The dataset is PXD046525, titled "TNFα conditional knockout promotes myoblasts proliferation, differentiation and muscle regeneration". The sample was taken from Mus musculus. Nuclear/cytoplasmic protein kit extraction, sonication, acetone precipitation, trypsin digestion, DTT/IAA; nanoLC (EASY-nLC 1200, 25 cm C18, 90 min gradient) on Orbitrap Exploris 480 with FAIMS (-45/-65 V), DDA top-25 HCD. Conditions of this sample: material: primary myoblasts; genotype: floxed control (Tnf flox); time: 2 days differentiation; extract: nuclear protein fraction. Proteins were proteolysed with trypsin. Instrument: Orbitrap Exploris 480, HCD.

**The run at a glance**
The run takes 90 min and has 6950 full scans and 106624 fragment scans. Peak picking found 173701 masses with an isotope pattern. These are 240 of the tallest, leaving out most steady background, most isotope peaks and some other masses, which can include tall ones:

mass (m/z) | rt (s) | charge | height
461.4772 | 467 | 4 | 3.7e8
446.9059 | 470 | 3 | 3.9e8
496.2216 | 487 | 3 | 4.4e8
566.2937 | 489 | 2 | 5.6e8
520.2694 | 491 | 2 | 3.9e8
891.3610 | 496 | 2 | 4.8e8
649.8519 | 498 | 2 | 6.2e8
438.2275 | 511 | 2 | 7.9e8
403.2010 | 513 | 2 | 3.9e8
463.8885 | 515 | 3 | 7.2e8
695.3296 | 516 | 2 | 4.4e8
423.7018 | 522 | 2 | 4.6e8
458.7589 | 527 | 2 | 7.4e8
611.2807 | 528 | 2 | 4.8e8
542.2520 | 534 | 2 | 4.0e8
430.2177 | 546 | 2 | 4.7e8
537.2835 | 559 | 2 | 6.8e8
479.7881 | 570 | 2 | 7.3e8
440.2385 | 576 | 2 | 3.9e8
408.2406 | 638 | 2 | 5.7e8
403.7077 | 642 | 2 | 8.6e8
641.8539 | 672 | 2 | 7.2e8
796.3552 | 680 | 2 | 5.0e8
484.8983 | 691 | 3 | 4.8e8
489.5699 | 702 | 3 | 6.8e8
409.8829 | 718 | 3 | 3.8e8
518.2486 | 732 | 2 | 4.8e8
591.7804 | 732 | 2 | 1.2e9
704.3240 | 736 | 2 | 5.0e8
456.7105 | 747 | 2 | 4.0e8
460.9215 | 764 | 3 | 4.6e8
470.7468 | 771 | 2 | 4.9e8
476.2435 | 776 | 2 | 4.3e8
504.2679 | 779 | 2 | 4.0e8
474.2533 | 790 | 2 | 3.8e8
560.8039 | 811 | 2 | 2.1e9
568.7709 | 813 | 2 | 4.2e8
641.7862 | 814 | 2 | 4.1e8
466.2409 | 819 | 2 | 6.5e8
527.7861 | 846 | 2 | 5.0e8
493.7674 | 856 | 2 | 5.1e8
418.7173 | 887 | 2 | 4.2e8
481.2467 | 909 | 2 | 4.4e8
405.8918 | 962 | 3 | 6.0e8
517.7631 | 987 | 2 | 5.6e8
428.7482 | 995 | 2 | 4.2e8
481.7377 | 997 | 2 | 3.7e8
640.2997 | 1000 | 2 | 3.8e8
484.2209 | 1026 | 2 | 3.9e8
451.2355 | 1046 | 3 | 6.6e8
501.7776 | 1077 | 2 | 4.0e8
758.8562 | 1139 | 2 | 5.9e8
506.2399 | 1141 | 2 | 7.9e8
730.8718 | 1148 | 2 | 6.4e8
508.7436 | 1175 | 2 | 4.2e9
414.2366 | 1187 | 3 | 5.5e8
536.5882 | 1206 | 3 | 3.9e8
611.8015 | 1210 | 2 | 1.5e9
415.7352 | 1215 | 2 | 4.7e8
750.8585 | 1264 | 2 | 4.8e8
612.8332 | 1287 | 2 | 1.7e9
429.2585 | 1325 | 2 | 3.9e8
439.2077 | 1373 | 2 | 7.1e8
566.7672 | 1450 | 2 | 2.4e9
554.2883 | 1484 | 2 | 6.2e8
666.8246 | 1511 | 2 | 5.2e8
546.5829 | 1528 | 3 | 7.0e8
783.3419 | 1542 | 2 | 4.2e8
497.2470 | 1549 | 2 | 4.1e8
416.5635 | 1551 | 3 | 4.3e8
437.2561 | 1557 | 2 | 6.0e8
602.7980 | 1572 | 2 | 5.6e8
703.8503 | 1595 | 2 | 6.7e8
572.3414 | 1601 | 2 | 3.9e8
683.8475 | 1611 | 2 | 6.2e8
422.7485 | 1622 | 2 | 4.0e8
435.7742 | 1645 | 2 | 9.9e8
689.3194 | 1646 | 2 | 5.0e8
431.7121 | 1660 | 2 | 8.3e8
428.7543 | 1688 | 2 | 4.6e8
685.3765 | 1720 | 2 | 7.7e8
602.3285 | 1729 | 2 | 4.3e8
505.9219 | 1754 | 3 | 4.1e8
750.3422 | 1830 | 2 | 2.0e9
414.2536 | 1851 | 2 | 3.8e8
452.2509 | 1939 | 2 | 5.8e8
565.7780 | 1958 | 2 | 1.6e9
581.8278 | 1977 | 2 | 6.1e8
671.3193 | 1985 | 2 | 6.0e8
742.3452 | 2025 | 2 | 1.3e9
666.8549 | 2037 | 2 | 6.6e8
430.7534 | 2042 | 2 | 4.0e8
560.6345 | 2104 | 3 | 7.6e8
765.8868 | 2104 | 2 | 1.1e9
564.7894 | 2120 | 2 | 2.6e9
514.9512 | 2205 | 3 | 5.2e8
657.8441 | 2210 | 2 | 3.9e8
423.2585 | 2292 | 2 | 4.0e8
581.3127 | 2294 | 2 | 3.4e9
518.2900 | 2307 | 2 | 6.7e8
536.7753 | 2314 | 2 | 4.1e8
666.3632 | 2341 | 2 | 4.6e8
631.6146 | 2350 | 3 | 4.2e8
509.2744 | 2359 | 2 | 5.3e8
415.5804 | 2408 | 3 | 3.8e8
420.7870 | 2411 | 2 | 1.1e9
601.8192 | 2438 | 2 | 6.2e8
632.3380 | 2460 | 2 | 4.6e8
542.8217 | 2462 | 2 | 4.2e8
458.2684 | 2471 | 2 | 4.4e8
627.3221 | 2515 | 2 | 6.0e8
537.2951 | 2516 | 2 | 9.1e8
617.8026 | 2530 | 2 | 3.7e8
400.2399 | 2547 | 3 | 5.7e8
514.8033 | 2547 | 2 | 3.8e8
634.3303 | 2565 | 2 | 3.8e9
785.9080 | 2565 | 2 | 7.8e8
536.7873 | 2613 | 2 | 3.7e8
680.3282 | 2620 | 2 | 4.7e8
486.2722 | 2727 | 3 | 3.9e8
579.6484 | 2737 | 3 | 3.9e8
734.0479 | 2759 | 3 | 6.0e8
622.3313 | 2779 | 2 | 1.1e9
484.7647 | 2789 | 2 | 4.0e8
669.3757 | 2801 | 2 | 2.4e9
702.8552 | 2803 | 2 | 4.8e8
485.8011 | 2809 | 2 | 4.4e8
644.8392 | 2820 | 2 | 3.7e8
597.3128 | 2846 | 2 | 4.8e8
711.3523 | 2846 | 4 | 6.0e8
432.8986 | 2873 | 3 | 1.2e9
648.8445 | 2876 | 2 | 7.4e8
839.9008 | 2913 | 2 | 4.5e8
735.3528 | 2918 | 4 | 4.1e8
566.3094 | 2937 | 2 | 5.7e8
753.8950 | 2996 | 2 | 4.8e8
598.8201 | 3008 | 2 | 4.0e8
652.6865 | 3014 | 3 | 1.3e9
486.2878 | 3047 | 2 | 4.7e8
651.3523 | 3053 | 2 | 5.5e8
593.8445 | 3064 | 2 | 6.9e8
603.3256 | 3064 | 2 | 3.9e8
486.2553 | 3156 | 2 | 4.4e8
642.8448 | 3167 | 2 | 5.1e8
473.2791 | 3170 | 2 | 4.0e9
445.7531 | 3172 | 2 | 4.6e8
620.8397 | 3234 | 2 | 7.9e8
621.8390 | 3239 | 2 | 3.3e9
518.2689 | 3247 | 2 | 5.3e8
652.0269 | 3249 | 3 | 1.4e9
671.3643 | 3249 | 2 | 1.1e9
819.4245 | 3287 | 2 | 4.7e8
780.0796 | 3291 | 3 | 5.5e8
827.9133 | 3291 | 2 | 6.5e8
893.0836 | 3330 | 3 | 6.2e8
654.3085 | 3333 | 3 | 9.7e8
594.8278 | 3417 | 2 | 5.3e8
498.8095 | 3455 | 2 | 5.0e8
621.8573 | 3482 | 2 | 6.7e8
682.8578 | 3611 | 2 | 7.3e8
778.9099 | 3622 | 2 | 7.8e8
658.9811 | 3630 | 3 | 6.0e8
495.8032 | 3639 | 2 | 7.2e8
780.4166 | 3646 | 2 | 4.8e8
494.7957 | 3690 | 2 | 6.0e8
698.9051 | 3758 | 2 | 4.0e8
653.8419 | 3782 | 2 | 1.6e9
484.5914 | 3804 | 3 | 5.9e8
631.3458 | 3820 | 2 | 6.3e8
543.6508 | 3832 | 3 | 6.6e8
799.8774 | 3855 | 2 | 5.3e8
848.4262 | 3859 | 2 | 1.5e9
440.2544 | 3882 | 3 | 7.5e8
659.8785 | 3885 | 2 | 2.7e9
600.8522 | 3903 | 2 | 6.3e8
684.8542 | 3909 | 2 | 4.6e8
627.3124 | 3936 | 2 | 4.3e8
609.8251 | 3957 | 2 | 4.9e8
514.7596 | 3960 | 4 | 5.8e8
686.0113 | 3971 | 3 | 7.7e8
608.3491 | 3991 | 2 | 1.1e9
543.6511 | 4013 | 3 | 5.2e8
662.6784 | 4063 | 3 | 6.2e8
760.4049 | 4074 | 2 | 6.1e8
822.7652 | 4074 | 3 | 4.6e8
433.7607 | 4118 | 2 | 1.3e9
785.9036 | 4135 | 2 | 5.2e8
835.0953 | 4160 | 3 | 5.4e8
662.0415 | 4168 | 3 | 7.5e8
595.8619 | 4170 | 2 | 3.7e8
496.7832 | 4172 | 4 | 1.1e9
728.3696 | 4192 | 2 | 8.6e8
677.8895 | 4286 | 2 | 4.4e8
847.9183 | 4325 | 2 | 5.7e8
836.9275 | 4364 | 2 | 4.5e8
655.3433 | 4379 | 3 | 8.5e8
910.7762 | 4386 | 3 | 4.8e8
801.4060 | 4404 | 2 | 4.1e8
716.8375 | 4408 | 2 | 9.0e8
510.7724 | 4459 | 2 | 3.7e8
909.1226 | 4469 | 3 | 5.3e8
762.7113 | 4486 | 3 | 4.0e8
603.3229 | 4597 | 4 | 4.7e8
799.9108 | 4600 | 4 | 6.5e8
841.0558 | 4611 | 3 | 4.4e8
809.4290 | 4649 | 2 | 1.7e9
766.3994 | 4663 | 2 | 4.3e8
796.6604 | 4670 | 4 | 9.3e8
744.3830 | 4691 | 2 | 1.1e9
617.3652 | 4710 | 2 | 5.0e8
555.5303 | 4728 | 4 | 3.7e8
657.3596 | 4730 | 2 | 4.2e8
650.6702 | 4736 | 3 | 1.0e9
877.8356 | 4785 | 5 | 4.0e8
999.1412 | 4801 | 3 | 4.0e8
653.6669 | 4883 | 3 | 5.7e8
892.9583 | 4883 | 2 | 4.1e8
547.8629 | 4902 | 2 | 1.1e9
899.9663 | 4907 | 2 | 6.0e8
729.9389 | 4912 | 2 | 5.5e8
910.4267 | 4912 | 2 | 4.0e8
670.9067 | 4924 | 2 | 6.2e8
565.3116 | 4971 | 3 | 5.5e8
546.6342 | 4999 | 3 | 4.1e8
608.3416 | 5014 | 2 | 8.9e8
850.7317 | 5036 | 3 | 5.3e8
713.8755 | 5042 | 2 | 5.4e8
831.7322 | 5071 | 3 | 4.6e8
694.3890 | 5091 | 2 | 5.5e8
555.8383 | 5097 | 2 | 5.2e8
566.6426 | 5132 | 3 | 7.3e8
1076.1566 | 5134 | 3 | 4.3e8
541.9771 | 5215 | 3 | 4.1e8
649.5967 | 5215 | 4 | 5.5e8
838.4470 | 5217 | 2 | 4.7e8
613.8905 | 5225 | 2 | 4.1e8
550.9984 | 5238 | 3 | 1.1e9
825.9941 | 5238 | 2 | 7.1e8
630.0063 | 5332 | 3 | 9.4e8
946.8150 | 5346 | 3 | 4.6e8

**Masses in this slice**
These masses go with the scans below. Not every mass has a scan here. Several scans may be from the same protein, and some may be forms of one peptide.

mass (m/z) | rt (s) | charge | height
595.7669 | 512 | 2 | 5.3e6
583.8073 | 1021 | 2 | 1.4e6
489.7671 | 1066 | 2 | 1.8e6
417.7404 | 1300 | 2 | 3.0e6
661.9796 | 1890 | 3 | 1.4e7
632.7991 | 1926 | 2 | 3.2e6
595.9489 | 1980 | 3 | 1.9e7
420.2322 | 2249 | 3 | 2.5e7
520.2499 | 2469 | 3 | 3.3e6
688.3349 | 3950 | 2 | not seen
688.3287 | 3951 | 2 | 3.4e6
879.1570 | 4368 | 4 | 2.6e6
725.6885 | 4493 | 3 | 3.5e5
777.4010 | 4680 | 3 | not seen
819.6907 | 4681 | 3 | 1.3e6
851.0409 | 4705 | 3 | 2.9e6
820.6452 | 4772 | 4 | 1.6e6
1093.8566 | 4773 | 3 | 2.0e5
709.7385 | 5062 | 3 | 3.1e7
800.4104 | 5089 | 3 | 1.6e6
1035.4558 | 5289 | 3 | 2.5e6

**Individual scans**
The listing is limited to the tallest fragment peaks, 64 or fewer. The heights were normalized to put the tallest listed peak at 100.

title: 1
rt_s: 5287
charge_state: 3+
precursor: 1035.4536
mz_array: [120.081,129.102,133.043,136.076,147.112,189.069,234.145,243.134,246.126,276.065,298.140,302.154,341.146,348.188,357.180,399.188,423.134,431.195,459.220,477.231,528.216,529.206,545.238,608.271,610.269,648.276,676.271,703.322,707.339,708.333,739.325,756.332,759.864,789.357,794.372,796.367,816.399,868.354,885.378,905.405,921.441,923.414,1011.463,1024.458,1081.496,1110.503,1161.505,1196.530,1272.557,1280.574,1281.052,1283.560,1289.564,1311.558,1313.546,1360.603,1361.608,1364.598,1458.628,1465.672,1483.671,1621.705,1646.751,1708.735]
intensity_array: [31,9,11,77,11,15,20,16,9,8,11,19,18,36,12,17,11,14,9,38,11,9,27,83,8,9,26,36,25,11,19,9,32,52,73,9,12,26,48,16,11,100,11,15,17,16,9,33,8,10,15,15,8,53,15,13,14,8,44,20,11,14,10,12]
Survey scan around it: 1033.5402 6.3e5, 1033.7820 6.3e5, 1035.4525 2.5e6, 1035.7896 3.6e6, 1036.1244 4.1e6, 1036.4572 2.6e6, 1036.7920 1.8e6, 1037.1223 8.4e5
ID: GMLENPNEPVSDLSYFDC(+57.02)IESVMENSK (0.99)
Assignments:
mz,ion
120.081,F immonium
129.102,y1-H2O
133.043,C(cam) immonium
136.076,Y immonium
147.112,y1
189.069,b2
234.145,y2
243.134,LE internal
276.065,DC(+57.02) internal
302.154,b3
341.146,ENP internal
348.188,y3
357.180,LEN internal
399.188,PVSD internal
423.134,FDC(+57.02) internal
431.195,b4
459.220,y4-H2O
477.231,y4
528.216,b5-NH3
545.238,b5
608.271,y5
707.339,y6
756.332,b7
794.372,y7
868.354,b8-NH3
885.378,b8
905.405,y8-H2O
923.414,y8
1081.496,b10
1110.503,y19++
1196.530,y10
1280.574,y22++
1283.560,b12
1311.558,y11
1458.628,y12
1465.672,b14-H2O
1483.671,b14
1646.751,b15
1708.735,y14

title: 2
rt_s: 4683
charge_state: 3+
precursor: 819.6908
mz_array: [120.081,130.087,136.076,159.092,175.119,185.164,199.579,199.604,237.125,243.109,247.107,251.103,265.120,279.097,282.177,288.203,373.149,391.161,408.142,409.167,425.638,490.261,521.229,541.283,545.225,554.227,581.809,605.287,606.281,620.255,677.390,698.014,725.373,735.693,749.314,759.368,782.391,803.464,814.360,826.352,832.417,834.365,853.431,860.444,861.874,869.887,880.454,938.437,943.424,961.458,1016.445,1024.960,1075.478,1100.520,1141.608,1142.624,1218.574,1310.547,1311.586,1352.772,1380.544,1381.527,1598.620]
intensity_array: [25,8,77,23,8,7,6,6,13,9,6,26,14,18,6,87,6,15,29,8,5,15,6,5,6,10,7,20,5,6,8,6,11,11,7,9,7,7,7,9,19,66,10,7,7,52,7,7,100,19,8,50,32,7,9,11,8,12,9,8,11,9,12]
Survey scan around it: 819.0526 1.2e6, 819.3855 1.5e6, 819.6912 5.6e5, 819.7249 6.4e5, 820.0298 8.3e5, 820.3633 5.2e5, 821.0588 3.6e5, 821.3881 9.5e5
ID: GSYTYFAPSNEAWENLDSDIR plus a sodium ion in place of a proton (+21.982 Da), site not determined (0.90)
Assignments:
mz,ion
120.081,F immonium
136.076,Y immonium
159.092,W immonium
175.119,y1
237.125,y4-NH3++
247.107,YT-H2O internal
251.103,SY internal
265.120,YT internal
288.203,y2
391.161,b4-H2O
409.167,b4
490.261,y4
554.227,b5-H2O
605.287,y5
832.417,y7
834.365,y14++
869.887,y15++
943.424,y16++
961.458,y8
1016.445,y17-NH3++
1024.960,y17++
1075.478,y18++
1218.574,y10
1310.547,b12

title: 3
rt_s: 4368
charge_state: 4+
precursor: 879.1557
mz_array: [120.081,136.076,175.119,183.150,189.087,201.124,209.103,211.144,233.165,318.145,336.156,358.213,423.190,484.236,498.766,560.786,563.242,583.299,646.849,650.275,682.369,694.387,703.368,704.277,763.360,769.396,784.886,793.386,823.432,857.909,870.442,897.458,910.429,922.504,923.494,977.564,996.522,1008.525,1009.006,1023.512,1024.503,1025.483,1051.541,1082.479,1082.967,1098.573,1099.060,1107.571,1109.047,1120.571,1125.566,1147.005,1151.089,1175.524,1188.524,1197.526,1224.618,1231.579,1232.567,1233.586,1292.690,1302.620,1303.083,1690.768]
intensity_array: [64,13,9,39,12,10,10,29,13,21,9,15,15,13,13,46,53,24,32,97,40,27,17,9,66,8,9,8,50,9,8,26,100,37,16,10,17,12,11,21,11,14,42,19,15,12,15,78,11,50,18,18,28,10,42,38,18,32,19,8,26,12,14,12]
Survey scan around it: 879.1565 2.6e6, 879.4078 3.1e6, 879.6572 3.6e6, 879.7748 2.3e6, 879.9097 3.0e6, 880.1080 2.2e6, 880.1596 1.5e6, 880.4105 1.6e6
ID: HAQFVVSQVESYDEAKDDDETPIFLSPC(+57.02)MR (0.99)
Assignments:
mz,ion
120.081,F immonium
136.076,Y immonium
175.119,y1
183.150,PI-CO internal
201.124,LS internal
209.103,b2
211.144,PI internal
358.213,PIF internal
484.236,b4
498.766,b9++
560.786,y9++
563.242,y4
583.299,b5
650.275,y5
682.369,b6
763.360,y6
769.396,b7
897.458,b8
910.429,y7
996.522,b9
1023.512,y8
1082.479,b19++
1107.571,b10-H2O
1120.571,y9
1125.566,b10
1147.005,b20++
1188.524,b21-H2O++
1197.526,b21++
1690.768,b15

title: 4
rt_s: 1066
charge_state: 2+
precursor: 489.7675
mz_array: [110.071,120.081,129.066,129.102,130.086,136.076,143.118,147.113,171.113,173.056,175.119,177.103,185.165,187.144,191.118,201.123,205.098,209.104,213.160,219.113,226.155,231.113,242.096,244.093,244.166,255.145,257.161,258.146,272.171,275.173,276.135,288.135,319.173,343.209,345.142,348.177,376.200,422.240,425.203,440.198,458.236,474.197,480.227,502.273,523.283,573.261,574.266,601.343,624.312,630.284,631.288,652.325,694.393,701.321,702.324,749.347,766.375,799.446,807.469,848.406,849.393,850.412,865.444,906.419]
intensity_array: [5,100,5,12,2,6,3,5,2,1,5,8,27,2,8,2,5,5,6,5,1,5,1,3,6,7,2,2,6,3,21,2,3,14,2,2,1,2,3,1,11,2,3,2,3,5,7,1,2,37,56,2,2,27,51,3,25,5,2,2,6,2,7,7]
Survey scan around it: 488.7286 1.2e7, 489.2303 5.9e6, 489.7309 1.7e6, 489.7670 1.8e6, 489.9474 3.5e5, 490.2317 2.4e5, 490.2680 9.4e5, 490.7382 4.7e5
ID: LVNETFQK (0.99)
Assignments:
mz,ion
120.081,F immonium
129.102,y1-H2O
130.086,y1-NH3
147.113,y1
185.165,a2
213.160,b2
257.161,y2-H2O
258.146,y2-NH3
275.173,y2
345.142,NET internal
422.240,y3
523.283,y4
652.325,y5
749.347,y6-NH3
766.375,y6
848.406,y7-NH3
865.444,y7

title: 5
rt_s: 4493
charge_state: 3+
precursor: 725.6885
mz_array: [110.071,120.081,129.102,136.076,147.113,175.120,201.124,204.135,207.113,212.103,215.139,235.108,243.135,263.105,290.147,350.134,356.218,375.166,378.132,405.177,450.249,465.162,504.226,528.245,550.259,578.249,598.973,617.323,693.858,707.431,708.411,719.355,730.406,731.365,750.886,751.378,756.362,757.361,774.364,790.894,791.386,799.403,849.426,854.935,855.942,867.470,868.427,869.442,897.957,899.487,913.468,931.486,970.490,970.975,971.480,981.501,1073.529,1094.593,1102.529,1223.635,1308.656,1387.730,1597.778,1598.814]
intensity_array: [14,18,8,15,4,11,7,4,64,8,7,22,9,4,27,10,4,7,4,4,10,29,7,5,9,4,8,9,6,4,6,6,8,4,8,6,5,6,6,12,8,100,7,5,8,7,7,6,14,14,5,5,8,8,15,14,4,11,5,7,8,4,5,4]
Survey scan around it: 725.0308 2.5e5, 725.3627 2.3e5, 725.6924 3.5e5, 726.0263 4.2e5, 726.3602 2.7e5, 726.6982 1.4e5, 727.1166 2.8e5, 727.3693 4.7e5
ID: SFDDIPNYELNHLIVDDR (0.90)
Assignments:
mz,ion
110.071,H immonium
120.081,F immonium
136.076,Y immonium
175.120,y1
207.113,a2
212.103,PN internal
215.139,EL-CO internal
235.108,b2
243.135,EL internal
263.105,FD internal
290.147,y2
350.134,b3
375.166,PNY internal
378.132,FDD internal
405.177,y3
465.162,b4
578.249,b5
617.323,y5
693.858,y11++
730.406,y6
750.886,y12++
790.894,y13-NH3++
799.403,y13++
855.942,y14++
867.470,y7
913.468,y15++
970.975,y16++
971.480,y16++ iso1
981.501,y8
1094.593,y9
1223.635,y10
1597.778,y13

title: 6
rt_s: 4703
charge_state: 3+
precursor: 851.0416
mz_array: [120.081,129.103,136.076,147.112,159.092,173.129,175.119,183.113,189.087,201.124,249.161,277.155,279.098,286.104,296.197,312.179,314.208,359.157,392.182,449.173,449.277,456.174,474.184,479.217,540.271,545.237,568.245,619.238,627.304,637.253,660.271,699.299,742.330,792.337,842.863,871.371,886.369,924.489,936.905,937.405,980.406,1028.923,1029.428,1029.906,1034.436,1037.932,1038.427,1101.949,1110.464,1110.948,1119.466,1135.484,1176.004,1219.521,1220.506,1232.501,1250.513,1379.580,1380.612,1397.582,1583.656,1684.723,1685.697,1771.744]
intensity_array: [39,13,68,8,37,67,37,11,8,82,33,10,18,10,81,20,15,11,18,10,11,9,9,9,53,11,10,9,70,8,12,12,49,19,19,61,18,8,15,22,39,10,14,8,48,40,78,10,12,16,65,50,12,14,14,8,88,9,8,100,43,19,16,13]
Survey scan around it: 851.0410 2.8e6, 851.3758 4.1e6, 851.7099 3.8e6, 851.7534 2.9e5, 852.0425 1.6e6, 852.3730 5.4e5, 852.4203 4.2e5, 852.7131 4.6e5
ID: LSIYDSTSTWFDTYEDSPMHR (0.99)
Assignments:
mz,ion
120.081,F immonium
136.076,Y immonium
159.092,W immonium
173.129,a2
175.119,y1
183.113,b2-H2O
189.087,ST internal
201.124,b2
249.161,IY-CO internal
277.155,IY internal
279.098,YD internal
296.197,b3-H2O
312.179,y2
314.208,b3
392.182,IYD internal
479.217,SIYD internal
540.271,y4
568.245,y9++
627.304,y5
699.299,y11++
742.330,y6
792.337,y12++
842.863,y13++
871.371,y7
886.369,y14++
936.905,y15++
937.405,y15++ iso1
980.406,y16++
1028.923,y17-H2O++
1029.428,y17-NH3++
1034.436,y8
1037.932,y17++
1038.427,y17++ iso1
1110.464,y18-H2O++
1110.948,y18-NH3++
1119.466,y18++
1135.484,y9
1176.004,y19++
1219.521,y20++
1232.501,y10-H2O
1250.513,y10
1379.580,y11-H2O
1397.582,y11
1583.656,y12
1684.723,y13
1771.744,y14

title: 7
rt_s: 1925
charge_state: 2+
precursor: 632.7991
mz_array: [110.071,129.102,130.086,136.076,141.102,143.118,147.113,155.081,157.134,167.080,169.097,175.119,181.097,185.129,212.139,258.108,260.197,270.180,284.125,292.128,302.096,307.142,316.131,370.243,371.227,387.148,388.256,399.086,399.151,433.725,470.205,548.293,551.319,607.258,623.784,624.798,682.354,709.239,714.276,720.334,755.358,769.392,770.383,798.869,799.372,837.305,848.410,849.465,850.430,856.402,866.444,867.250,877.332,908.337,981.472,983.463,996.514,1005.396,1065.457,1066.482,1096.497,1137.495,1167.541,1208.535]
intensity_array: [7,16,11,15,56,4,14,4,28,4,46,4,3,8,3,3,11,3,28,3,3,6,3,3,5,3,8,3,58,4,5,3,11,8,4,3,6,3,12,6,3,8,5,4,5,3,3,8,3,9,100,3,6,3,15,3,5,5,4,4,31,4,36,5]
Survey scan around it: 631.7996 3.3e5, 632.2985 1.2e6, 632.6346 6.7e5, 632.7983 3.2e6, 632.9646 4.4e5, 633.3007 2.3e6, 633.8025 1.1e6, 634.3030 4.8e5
ID: PADDPSMYQLK (0.99)
Assignments:
mz,ion
129.102,y1-H2O
130.086,y1-NH3
136.076,Y immonium
141.102,a2
147.113,y1
169.097,b2
260.197,y2
284.125,b3
292.128,YQ internal
302.096,ADD internal
316.131,PSM internal
370.243,y3-H2O
371.227,y3-NH3
388.256,y3
399.151,b4
433.725,y7++
551.319,y4
607.258,PSMYQ internal
682.354,y5
714.276,b7
720.334,PSMYQL internal
769.392,y6
866.444,y7
877.332,b8
981.472,y8
1005.396,b9
1096.497,y9
1167.541,y10

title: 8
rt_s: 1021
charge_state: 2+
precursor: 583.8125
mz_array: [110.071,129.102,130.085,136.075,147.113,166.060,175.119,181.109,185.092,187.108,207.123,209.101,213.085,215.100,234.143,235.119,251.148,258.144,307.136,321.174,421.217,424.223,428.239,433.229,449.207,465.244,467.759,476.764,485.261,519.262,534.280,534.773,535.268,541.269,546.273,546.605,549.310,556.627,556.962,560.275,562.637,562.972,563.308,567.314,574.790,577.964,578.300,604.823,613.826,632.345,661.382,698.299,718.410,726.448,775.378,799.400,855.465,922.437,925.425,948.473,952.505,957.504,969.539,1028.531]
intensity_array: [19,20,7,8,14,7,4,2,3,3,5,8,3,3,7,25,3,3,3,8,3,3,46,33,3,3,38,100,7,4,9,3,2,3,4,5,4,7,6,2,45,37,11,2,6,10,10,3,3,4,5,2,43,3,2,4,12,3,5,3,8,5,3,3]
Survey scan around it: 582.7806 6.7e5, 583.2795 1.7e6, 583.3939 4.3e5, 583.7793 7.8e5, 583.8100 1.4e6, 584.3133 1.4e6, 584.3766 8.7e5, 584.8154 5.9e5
ID: VDPHGGGLLSSK (0.99)
Assignments:
mz,ion
110.071,H immonium
129.102,y1-H2O
130.085,y1-NH3
147.113,y1
185.092,DP-CO internal
187.108,a2
207.123,PH-CO internal
213.085,DP internal
215.100,b2
234.143,y2
235.119,PH internal
321.174,y3
421.217,a4
428.239,y9++
449.207,b4
467.759,y10-H2O++
476.764,y10++
519.262,PHGGGL internal
534.280,y11++
661.382,y7
718.410,y8
855.465,y9
952.505,y10

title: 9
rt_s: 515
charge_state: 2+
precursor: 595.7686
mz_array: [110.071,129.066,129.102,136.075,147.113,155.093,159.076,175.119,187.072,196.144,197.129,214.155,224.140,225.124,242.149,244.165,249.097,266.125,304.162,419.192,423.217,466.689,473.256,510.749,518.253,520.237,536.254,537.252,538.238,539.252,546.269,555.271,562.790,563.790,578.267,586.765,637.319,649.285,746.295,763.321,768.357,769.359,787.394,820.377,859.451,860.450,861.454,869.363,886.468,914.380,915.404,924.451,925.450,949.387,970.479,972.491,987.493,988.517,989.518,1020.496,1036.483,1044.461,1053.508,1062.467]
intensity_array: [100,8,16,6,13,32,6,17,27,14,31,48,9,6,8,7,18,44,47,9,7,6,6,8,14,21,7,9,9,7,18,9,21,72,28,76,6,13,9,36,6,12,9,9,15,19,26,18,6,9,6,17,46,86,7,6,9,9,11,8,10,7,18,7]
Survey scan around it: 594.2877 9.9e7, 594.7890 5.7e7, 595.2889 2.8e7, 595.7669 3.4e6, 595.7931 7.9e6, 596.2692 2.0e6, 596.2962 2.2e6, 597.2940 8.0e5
ID: QIGENETDER (0.99)
Assignments:
mz,ion
175.119,y1
214.155,a2
224.140,b2-H2O
225.124,b2-NH3
242.149,b2
304.162,y2
419.192,y3
466.689,y8-NH3++
520.237,y4
586.765,precursor-H2O++
649.285,y5
746.295,y6-NH3
763.321,y6
869.363,b8-H2O
949.387,y8
1044.461,y9-H2O
1062.467,y9

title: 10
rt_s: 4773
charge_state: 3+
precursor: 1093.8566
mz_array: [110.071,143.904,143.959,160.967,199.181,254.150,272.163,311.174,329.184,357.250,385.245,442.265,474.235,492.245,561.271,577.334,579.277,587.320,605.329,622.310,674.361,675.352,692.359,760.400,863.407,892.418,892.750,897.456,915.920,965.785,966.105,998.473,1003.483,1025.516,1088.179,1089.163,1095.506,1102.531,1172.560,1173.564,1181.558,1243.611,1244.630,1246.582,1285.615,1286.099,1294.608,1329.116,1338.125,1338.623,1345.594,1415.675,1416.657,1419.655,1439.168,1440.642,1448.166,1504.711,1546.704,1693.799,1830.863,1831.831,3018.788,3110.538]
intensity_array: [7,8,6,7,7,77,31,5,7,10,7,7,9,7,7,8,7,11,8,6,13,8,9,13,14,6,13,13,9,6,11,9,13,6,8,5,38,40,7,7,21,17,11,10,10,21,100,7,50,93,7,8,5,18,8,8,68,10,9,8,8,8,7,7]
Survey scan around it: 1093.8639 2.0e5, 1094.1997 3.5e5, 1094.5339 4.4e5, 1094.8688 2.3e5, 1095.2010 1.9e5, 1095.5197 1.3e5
ID: GTLIGYSPEGTPLYHFMGDAFQHSSQSVPR (0.99)
Assignments:
mz,ion
110.071,H immonium
254.150,b3-H2O
272.163,b3
357.250,a4
385.245,b4
442.265,b5
577.334,a6
587.320,b6-H2O
605.329,b6
622.310,y11++
674.361,b7-H2O
692.359,b7
760.400,y7
897.456,y8
915.920,y16++
1025.516,y9
1088.179,precursor-NH3+++
1102.531,y19++
1172.560,y10
1173.564,b12
1181.558,y21++
1243.611,y11
1285.615,y23-H2O++
1286.099,y23-NH3++
1294.608,y23++
1329.116,y24-H2O++
1338.125,y24++
1338.623,b25-H2O++
1415.675,y13
1419.655,y25++
1439.168,y26-H2O++
1448.166,y26++
1504.711,b28++
1546.704,y14
1693.799,y15
1830.863,y16

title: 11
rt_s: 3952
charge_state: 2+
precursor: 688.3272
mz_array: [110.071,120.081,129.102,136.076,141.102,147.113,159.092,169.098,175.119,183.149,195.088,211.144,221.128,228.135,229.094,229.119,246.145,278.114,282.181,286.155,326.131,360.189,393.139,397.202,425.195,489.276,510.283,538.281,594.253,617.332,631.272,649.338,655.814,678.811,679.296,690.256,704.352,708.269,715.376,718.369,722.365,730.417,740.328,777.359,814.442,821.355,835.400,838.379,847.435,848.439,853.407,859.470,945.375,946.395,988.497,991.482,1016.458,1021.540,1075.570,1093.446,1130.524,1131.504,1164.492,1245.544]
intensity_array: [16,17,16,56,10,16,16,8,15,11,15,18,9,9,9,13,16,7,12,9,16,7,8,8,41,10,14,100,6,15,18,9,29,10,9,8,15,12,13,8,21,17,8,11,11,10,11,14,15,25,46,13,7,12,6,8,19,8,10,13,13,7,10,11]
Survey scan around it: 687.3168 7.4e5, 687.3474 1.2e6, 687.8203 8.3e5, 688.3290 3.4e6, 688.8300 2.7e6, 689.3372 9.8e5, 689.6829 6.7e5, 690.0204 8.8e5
ID: HGMVIPSMYNNL (0.99)
Assignments:
mz,ion
110.071,H immonium
136.076,Y immonium
183.149,IP-CO internal
195.088,b2
211.144,IP internal
228.135,y2-H2O
229.094,NN internal
229.119,y2-NH3
246.145,y2
278.114,YN internal
326.131,b3
360.189,y3
397.202,a4
425.195,b4
510.283,a5
538.281,b5
617.332,b6-H2O
704.352,b7-H2O
722.365,b7
821.355,y7-NH3
835.400,b8-H2O
838.379,y7
853.407,b8
1130.524,b10

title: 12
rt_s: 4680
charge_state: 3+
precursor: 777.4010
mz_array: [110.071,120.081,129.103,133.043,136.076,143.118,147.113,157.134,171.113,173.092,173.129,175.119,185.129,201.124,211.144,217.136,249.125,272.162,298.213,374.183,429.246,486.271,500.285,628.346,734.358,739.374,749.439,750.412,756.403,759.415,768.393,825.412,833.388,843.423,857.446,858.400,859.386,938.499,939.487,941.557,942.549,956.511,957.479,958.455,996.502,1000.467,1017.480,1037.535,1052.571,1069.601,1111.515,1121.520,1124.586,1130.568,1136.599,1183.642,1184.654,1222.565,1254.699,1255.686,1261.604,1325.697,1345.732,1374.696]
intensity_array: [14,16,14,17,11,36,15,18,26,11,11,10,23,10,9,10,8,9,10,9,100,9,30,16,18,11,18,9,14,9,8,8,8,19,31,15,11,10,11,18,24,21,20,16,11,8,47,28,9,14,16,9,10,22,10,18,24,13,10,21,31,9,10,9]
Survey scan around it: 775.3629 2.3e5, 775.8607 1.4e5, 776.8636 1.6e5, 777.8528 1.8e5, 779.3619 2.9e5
ID: AVTESINQLIMLC(+57.02)TQQAPGQK (0.99)
Assignments:
mz,ion
129.103,y1-H2O
133.043,C(cam) immonium
143.118,a2
147.113,y1
171.113,b2
173.129,VT-CO internal
201.124,VT internal
272.162,b3
429.246,y4
500.285,y5
628.346,y6
739.374,y7-NH3
756.403,y7
825.412,b8-H2O
843.423,b8
857.446,y8
938.499,b9-H2O
939.487,b9-NH3
956.511,b9
1000.467,y9-NH3
1017.480,y9
1052.571,b10-NH3
1069.601,b10
1130.568,y10
1261.604,y11
1374.696,y12

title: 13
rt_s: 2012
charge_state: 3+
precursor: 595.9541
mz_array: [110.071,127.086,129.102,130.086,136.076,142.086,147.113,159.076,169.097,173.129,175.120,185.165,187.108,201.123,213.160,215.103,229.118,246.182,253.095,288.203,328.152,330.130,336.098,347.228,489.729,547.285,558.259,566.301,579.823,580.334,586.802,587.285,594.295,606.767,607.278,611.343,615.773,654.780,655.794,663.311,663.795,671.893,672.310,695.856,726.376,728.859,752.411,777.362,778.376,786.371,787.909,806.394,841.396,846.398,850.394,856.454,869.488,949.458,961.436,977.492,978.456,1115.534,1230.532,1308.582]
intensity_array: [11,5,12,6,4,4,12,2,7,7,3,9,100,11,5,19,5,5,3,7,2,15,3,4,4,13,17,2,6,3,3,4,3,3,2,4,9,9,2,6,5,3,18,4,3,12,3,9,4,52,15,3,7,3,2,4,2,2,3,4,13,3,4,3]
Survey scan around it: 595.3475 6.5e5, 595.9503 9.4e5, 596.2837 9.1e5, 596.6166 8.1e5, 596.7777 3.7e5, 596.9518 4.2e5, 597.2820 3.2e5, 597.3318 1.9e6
ID: unidentified

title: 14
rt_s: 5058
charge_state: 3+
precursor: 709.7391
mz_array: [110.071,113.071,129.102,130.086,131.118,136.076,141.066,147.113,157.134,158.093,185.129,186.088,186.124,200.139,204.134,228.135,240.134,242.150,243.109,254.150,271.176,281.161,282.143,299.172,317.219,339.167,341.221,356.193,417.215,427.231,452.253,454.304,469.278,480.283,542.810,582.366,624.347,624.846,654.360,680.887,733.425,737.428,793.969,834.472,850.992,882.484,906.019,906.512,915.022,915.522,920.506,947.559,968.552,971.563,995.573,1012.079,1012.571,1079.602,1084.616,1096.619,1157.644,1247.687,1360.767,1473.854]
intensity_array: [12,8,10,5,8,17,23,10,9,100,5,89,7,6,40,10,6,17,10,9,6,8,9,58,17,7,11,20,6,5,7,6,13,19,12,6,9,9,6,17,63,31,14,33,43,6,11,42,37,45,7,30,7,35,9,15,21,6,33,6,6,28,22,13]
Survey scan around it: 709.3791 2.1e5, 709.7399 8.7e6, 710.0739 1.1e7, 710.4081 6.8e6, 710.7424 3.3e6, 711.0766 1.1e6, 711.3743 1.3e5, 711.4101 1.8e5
ID: NALQNIILYHLTPGVYIGK (0.99)
Assignments:
mz,ion
110.071,H immonium
129.102,y1-H2O
130.086,y1-NH3
136.076,Y immonium
147.113,y1
157.134,AL-CO internal
158.093,a2
185.129,AL internal
186.088,b2
186.124,y2-H2O
200.139,NI-CO internal
204.134,y2
228.135,NI internal
242.150,LQ internal
243.109,QN internal
254.150,PGV internal
271.176,a3
281.161,b3-H2O
282.143,b3-NH3
299.172,b3
317.219,y3
341.221,NII internal
356.193,LQN internal
417.215,PGVY internal
427.231,b4
454.304,NIIL internal
469.278,LQNI internal
480.283,y4
542.810,y10++
624.347,y11++
624.846,y11++ iso1
654.360,b6
680.887,y12++
733.425,y7
737.428,y13++
793.969,y14++
834.472,y8
850.992,y15++
906.019,y16-H2O++
906.512,y16-NH3++
915.022,y16++
915.522,y16++ iso1
947.559,y9
971.563,y17++
1084.616,y10
1247.687,y11
1360.767,y12
1473.854,y13

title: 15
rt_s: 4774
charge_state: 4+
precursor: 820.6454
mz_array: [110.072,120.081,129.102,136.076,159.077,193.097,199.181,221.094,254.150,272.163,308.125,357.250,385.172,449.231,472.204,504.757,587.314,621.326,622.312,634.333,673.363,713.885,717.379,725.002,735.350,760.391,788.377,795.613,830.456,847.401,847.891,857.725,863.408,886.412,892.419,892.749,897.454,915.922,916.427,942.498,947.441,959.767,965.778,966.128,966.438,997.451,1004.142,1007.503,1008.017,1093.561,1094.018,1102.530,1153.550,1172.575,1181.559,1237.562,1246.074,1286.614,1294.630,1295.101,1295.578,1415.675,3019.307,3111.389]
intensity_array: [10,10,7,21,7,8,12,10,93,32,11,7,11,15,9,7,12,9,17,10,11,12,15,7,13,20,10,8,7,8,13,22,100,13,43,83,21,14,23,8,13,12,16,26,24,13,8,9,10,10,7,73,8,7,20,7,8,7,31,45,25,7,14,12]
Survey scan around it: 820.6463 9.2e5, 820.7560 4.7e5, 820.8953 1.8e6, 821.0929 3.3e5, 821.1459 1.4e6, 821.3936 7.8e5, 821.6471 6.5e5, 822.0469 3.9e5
Same neutral mass as scan 10, in a different charge state and at about the same time. The peaks in common include scan 10's y7, y8, y10, y11++, y13, y16++, y19++ and y21++.
ID: GTLIGYSPEGTPLYHFMGDAFQHSSQSVPR (0.99)
Assignments:
mz,ion
110.072,H immonium
120.081,F immonium
136.076,Y immonium
159.077,b2
193.097,GY-CO internal
221.094,GY internal
254.150,b3-H2O
272.163,b3
308.125,GYS internal
385.172,PEGT internal
449.231,y8++
587.314,b6-H2O
622.312,y11++
673.363,y6
735.350,y19+++
760.391,y7
847.401,y15++
863.408,y23+++
892.419,y24+++
892.749,y24+++ iso1
897.454,y8
915.922,y16++
916.427,y16++ iso1
965.778,y26+++
997.451,y17++
1007.503,y9-H2O
1094.018,y19-NH3++
1102.530,y19++
1172.575,y10
1181.559,y21++
1237.562,y22-NH3++
1246.074,y22++
1295.101,b24-H2O++
1295.578,b24-NH3++
1415.675,y13

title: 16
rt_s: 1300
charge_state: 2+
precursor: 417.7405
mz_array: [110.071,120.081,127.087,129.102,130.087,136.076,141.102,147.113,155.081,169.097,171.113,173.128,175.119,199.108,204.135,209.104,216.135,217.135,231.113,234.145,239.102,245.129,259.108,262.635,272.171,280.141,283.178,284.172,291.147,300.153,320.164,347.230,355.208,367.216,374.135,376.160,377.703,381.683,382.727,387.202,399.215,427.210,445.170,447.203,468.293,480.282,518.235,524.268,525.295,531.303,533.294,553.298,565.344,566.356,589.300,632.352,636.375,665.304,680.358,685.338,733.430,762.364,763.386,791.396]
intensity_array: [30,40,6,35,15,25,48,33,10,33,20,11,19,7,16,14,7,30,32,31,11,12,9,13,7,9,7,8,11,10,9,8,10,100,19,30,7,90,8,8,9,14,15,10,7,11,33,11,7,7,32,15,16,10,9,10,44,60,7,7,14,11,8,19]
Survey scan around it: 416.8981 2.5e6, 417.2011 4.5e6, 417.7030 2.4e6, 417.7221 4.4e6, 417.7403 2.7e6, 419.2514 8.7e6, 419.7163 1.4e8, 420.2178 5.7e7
Relative to scan 14, the neutral mass is about 1292.73 Da lighter. The peaks in common include that scan's y1, y2, y4 and y7.
ID: TPGVYIGK (0.95)
Assignments:
mz,ion
129.102,y1-H2O
130.087,y1-NH3
136.076,Y immonium
147.113,y1
171.113,a2
199.108,b2
204.135,y2
320.164,GVY internal
367.216,y7++
480.282,y4
636.375,y6
733.430,y7

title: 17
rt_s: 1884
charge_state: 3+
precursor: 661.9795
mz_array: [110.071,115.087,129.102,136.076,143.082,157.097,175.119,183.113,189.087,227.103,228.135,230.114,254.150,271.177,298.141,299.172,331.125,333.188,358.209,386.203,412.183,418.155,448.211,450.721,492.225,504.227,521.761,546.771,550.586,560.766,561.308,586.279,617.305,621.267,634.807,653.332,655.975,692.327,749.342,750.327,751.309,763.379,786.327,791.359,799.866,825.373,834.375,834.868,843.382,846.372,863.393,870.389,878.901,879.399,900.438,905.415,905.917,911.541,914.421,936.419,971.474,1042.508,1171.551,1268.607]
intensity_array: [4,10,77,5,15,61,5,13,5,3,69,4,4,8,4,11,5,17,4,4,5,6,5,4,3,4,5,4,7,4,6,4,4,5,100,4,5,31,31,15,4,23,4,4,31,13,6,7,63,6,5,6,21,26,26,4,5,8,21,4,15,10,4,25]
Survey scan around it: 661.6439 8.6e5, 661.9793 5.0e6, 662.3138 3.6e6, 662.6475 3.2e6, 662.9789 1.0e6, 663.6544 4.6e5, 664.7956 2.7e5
ID: GVAASTNDPEAAHAMLDSAR (0.99)
Assignments:
mz,ion
110.071,H immonium
115.087,AA-CO internal
129.102,a2
143.082,AA internal
157.097,b2
175.119,y1
189.087,ST internal
227.103,PE internal
228.135,b3
230.114,AAS internal
271.177,a4
298.141,PEA internal
299.172,b4
331.125,TND internal
333.188,y3
358.209,a5
386.203,b5
418.155,STND internal
448.211,y4
450.721,y8++
521.761,y10++
586.279,y11++
634.807,y12++
655.975,precursor-H2O+++
749.342,y14++
763.379,y7
791.359,y15-NH3++
799.866,y15++
834.375,y16-H2O++
834.868,y16-NH3++
843.382,y16++
870.389,y17-NH3++
878.901,y17++
879.399,y17++ iso1
900.438,y8
905.415,b19++
905.917,b19++ iso1
914.421,y18++
971.474,y9
1042.508,y10
1171.551,y11
1268.607,y12

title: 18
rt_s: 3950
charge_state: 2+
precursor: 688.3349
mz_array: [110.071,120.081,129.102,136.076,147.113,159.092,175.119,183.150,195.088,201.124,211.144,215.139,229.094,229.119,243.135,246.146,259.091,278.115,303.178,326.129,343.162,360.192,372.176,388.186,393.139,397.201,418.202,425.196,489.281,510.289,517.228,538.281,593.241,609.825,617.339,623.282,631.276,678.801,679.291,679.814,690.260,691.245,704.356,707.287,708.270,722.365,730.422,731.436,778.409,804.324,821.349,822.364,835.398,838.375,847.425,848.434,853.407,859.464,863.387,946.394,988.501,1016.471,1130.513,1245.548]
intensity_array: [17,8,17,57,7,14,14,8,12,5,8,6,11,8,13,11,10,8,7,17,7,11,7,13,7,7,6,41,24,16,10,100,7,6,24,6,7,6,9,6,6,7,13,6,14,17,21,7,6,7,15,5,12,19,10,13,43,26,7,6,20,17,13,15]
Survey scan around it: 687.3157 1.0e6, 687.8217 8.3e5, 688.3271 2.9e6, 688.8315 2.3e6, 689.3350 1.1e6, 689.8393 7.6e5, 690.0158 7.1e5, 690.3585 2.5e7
Same precursor as scan 11 and at about the same time. Recurring here: scan 11's b4, b5, b7, b8, b10, y2, y3 and y7.
ID: HGMVIPSMYNNL (0.90)
Assignments:
mz,ion
110.071,H immonium
136.076,Y immonium
183.150,IP-CO internal
195.088,b2
211.144,IP internal
229.094,NN internal
229.119,y2-NH3
246.146,y2
278.115,YN internal
326.129,b3
343.162,y3-NH3
360.192,y3
397.201,a4
418.202,b8-H2O++
425.196,b4
510.289,a5
538.281,b5
593.241,PSMYN internal
679.814,precursor-NH3++
704.356,b7-H2O
707.287,PSMYNN internal
722.365,b7
821.349,y7-NH3
835.398,b8-H2O
838.375,y7
853.407,b8
1016.471,b9
1130.513,b10

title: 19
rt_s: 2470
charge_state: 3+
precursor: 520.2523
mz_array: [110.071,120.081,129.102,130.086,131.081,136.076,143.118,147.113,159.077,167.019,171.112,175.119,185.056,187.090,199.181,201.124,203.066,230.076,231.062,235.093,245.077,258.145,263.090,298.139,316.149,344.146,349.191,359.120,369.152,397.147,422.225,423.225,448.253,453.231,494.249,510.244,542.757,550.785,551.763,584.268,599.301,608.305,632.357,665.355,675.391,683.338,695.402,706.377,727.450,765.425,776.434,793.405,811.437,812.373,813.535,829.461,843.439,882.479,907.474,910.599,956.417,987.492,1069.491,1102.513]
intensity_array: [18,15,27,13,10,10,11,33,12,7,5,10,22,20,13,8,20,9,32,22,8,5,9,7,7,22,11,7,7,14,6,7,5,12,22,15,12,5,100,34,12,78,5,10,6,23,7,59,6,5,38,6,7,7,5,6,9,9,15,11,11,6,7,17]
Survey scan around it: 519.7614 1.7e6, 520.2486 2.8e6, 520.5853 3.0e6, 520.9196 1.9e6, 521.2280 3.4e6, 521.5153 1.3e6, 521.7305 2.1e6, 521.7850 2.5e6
ID: DDILN(+0.98)GSHPVSFEK (0.99)
Assignments:
mz,ion
110.071,H immonium
120.081,F immonium
129.102,y1-H2O
130.086,y1-NH3
147.113,y1
203.066,a2
231.062,b2
258.145,y2-H2O
316.149,a3
344.146,b3
397.147,N(+0.98)GSH internal
422.225,y7++
423.225,y3
494.249,y9++
542.757,y10-H2O++
551.763,y10++
599.301,y11-H2O++
608.305,y11++
706.377,y6
843.439,y7
987.492,y9
1102.513,y10

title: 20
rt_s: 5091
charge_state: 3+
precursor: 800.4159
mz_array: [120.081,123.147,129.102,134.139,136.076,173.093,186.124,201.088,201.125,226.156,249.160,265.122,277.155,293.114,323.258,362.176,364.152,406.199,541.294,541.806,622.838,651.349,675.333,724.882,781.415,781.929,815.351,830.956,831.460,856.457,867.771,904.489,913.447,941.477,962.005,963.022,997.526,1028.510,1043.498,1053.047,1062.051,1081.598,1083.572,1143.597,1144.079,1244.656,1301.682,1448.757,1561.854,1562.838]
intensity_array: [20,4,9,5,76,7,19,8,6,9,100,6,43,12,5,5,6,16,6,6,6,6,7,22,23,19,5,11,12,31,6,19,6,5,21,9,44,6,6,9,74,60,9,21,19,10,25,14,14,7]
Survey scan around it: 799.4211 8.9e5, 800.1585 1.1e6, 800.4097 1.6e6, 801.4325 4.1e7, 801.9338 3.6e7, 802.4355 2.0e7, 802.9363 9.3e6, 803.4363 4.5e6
ID: LYEADFVLFGYPKPENLLRD (0.99)
Assignments:
mz,ion
120.081,F immonium
136.076,Y immonium
173.093,EA-CO internal
201.088,EA internal
226.156,PK internal
249.160,a2
277.155,b2
293.114,YE internal
364.152,YEA internal
406.199,b3
622.838,y10++
651.349,y11++
724.882,y12++
781.415,y13++
830.956,y14++
831.460,y14++ iso1
856.457,y7
904.489,y15++
962.005,y16++
997.526,y17++
1053.047,y18-H2O++
1062.051,y18++
1081.598,y9
1143.597,y19++
1244.656,y10
1301.682,y11
1448.757,y12
1561.854,y13

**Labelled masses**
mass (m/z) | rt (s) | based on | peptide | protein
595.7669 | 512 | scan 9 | QIGENETDER | Tln2
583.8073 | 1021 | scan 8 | VDPHGGGLLSSK | Nipbl
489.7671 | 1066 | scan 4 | LVNETFQK | Nipbl
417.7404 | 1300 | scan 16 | TPGVYIGK | Postn
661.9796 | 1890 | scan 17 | GVAASTNDPEAAHAMLDSAR | Tln2
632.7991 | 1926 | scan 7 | PADDPSMYQLK | Tln2
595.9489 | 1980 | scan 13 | unknown | -
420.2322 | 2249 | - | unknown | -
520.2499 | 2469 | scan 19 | DDILN(+0.98)GSHPVSFEK | Tln2
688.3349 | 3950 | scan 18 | HGMVIPSMYNNL | Postn
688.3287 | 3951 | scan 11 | HGMVIPSMYNNL | Postn
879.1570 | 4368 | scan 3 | HAQFVVSQVESYDEAKDDDETPIFLSPC(+57.02)MR | Dnmt1
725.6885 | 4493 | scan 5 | SFDDIPNYELNHLIVDDR | Chst12
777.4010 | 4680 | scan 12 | AVTESINQLIMLC(+57.02)TQQAPGQK | Tln2
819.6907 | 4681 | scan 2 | GSYTYFAPSNEAWENLDSDIR plus a sodium ion in place of a proton (+21.982 Da), site not determined | Postn
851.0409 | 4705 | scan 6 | LSIYDSTSTWFDTYEDSPMHR | Dnmt1
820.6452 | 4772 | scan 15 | GTLIGYSPEGTPLYHFMGDAFQHSSQSVPR | Slc30a5
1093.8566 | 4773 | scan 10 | GTLIGYSPEGTPLYHFMGDAFQHSSQSVPR | Slc30a5
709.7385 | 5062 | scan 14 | NALQNIILYHLTPGVYIGK | Postn
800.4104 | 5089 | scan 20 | LYEADFVLFGYPKPENLLRD | Chst12
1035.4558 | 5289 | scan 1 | GMLENPNEPVSDLSYFDC(+57.02)IESVMENSK | Tln2

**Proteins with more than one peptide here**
- Scans 1, 7, 9, 12, 17 and 19: 6 peptides of Talin-2 (Tln2, Q71LX4). These scans cover residues 223-236, 658-667, 1140-1159, 1344-1364, 1378-1404 and 2017-2027 of its 2375 residues.
- Scans 2, 11, 14, 16 and 18: 4 peptides of Periostin (Postn, Q62009). These scans cover residues 132-152, 183-194 and 559-577 of its 838 residues.
- Scans 3 and 6: 2 peptides of DNA (cytosine-5)-methyltransferase 1 (Dnmt1, P13864). These scans cover residues 392-412 and 559-588 of its 1620 residues.
- Scans 4 and 8: 2 peptides of Nipped-B-like protein (Nipbl, Q6KCD5). These scans cover residues 1352-1363 and 1899-1906 of its 2798 residues.
- Scans 5 and 20: 2 peptides of Carbohydrate sulfotransferase 12 (Chst12, Q99LL3). These scans cover residues 150-167 and 400-419 of its 419 residues.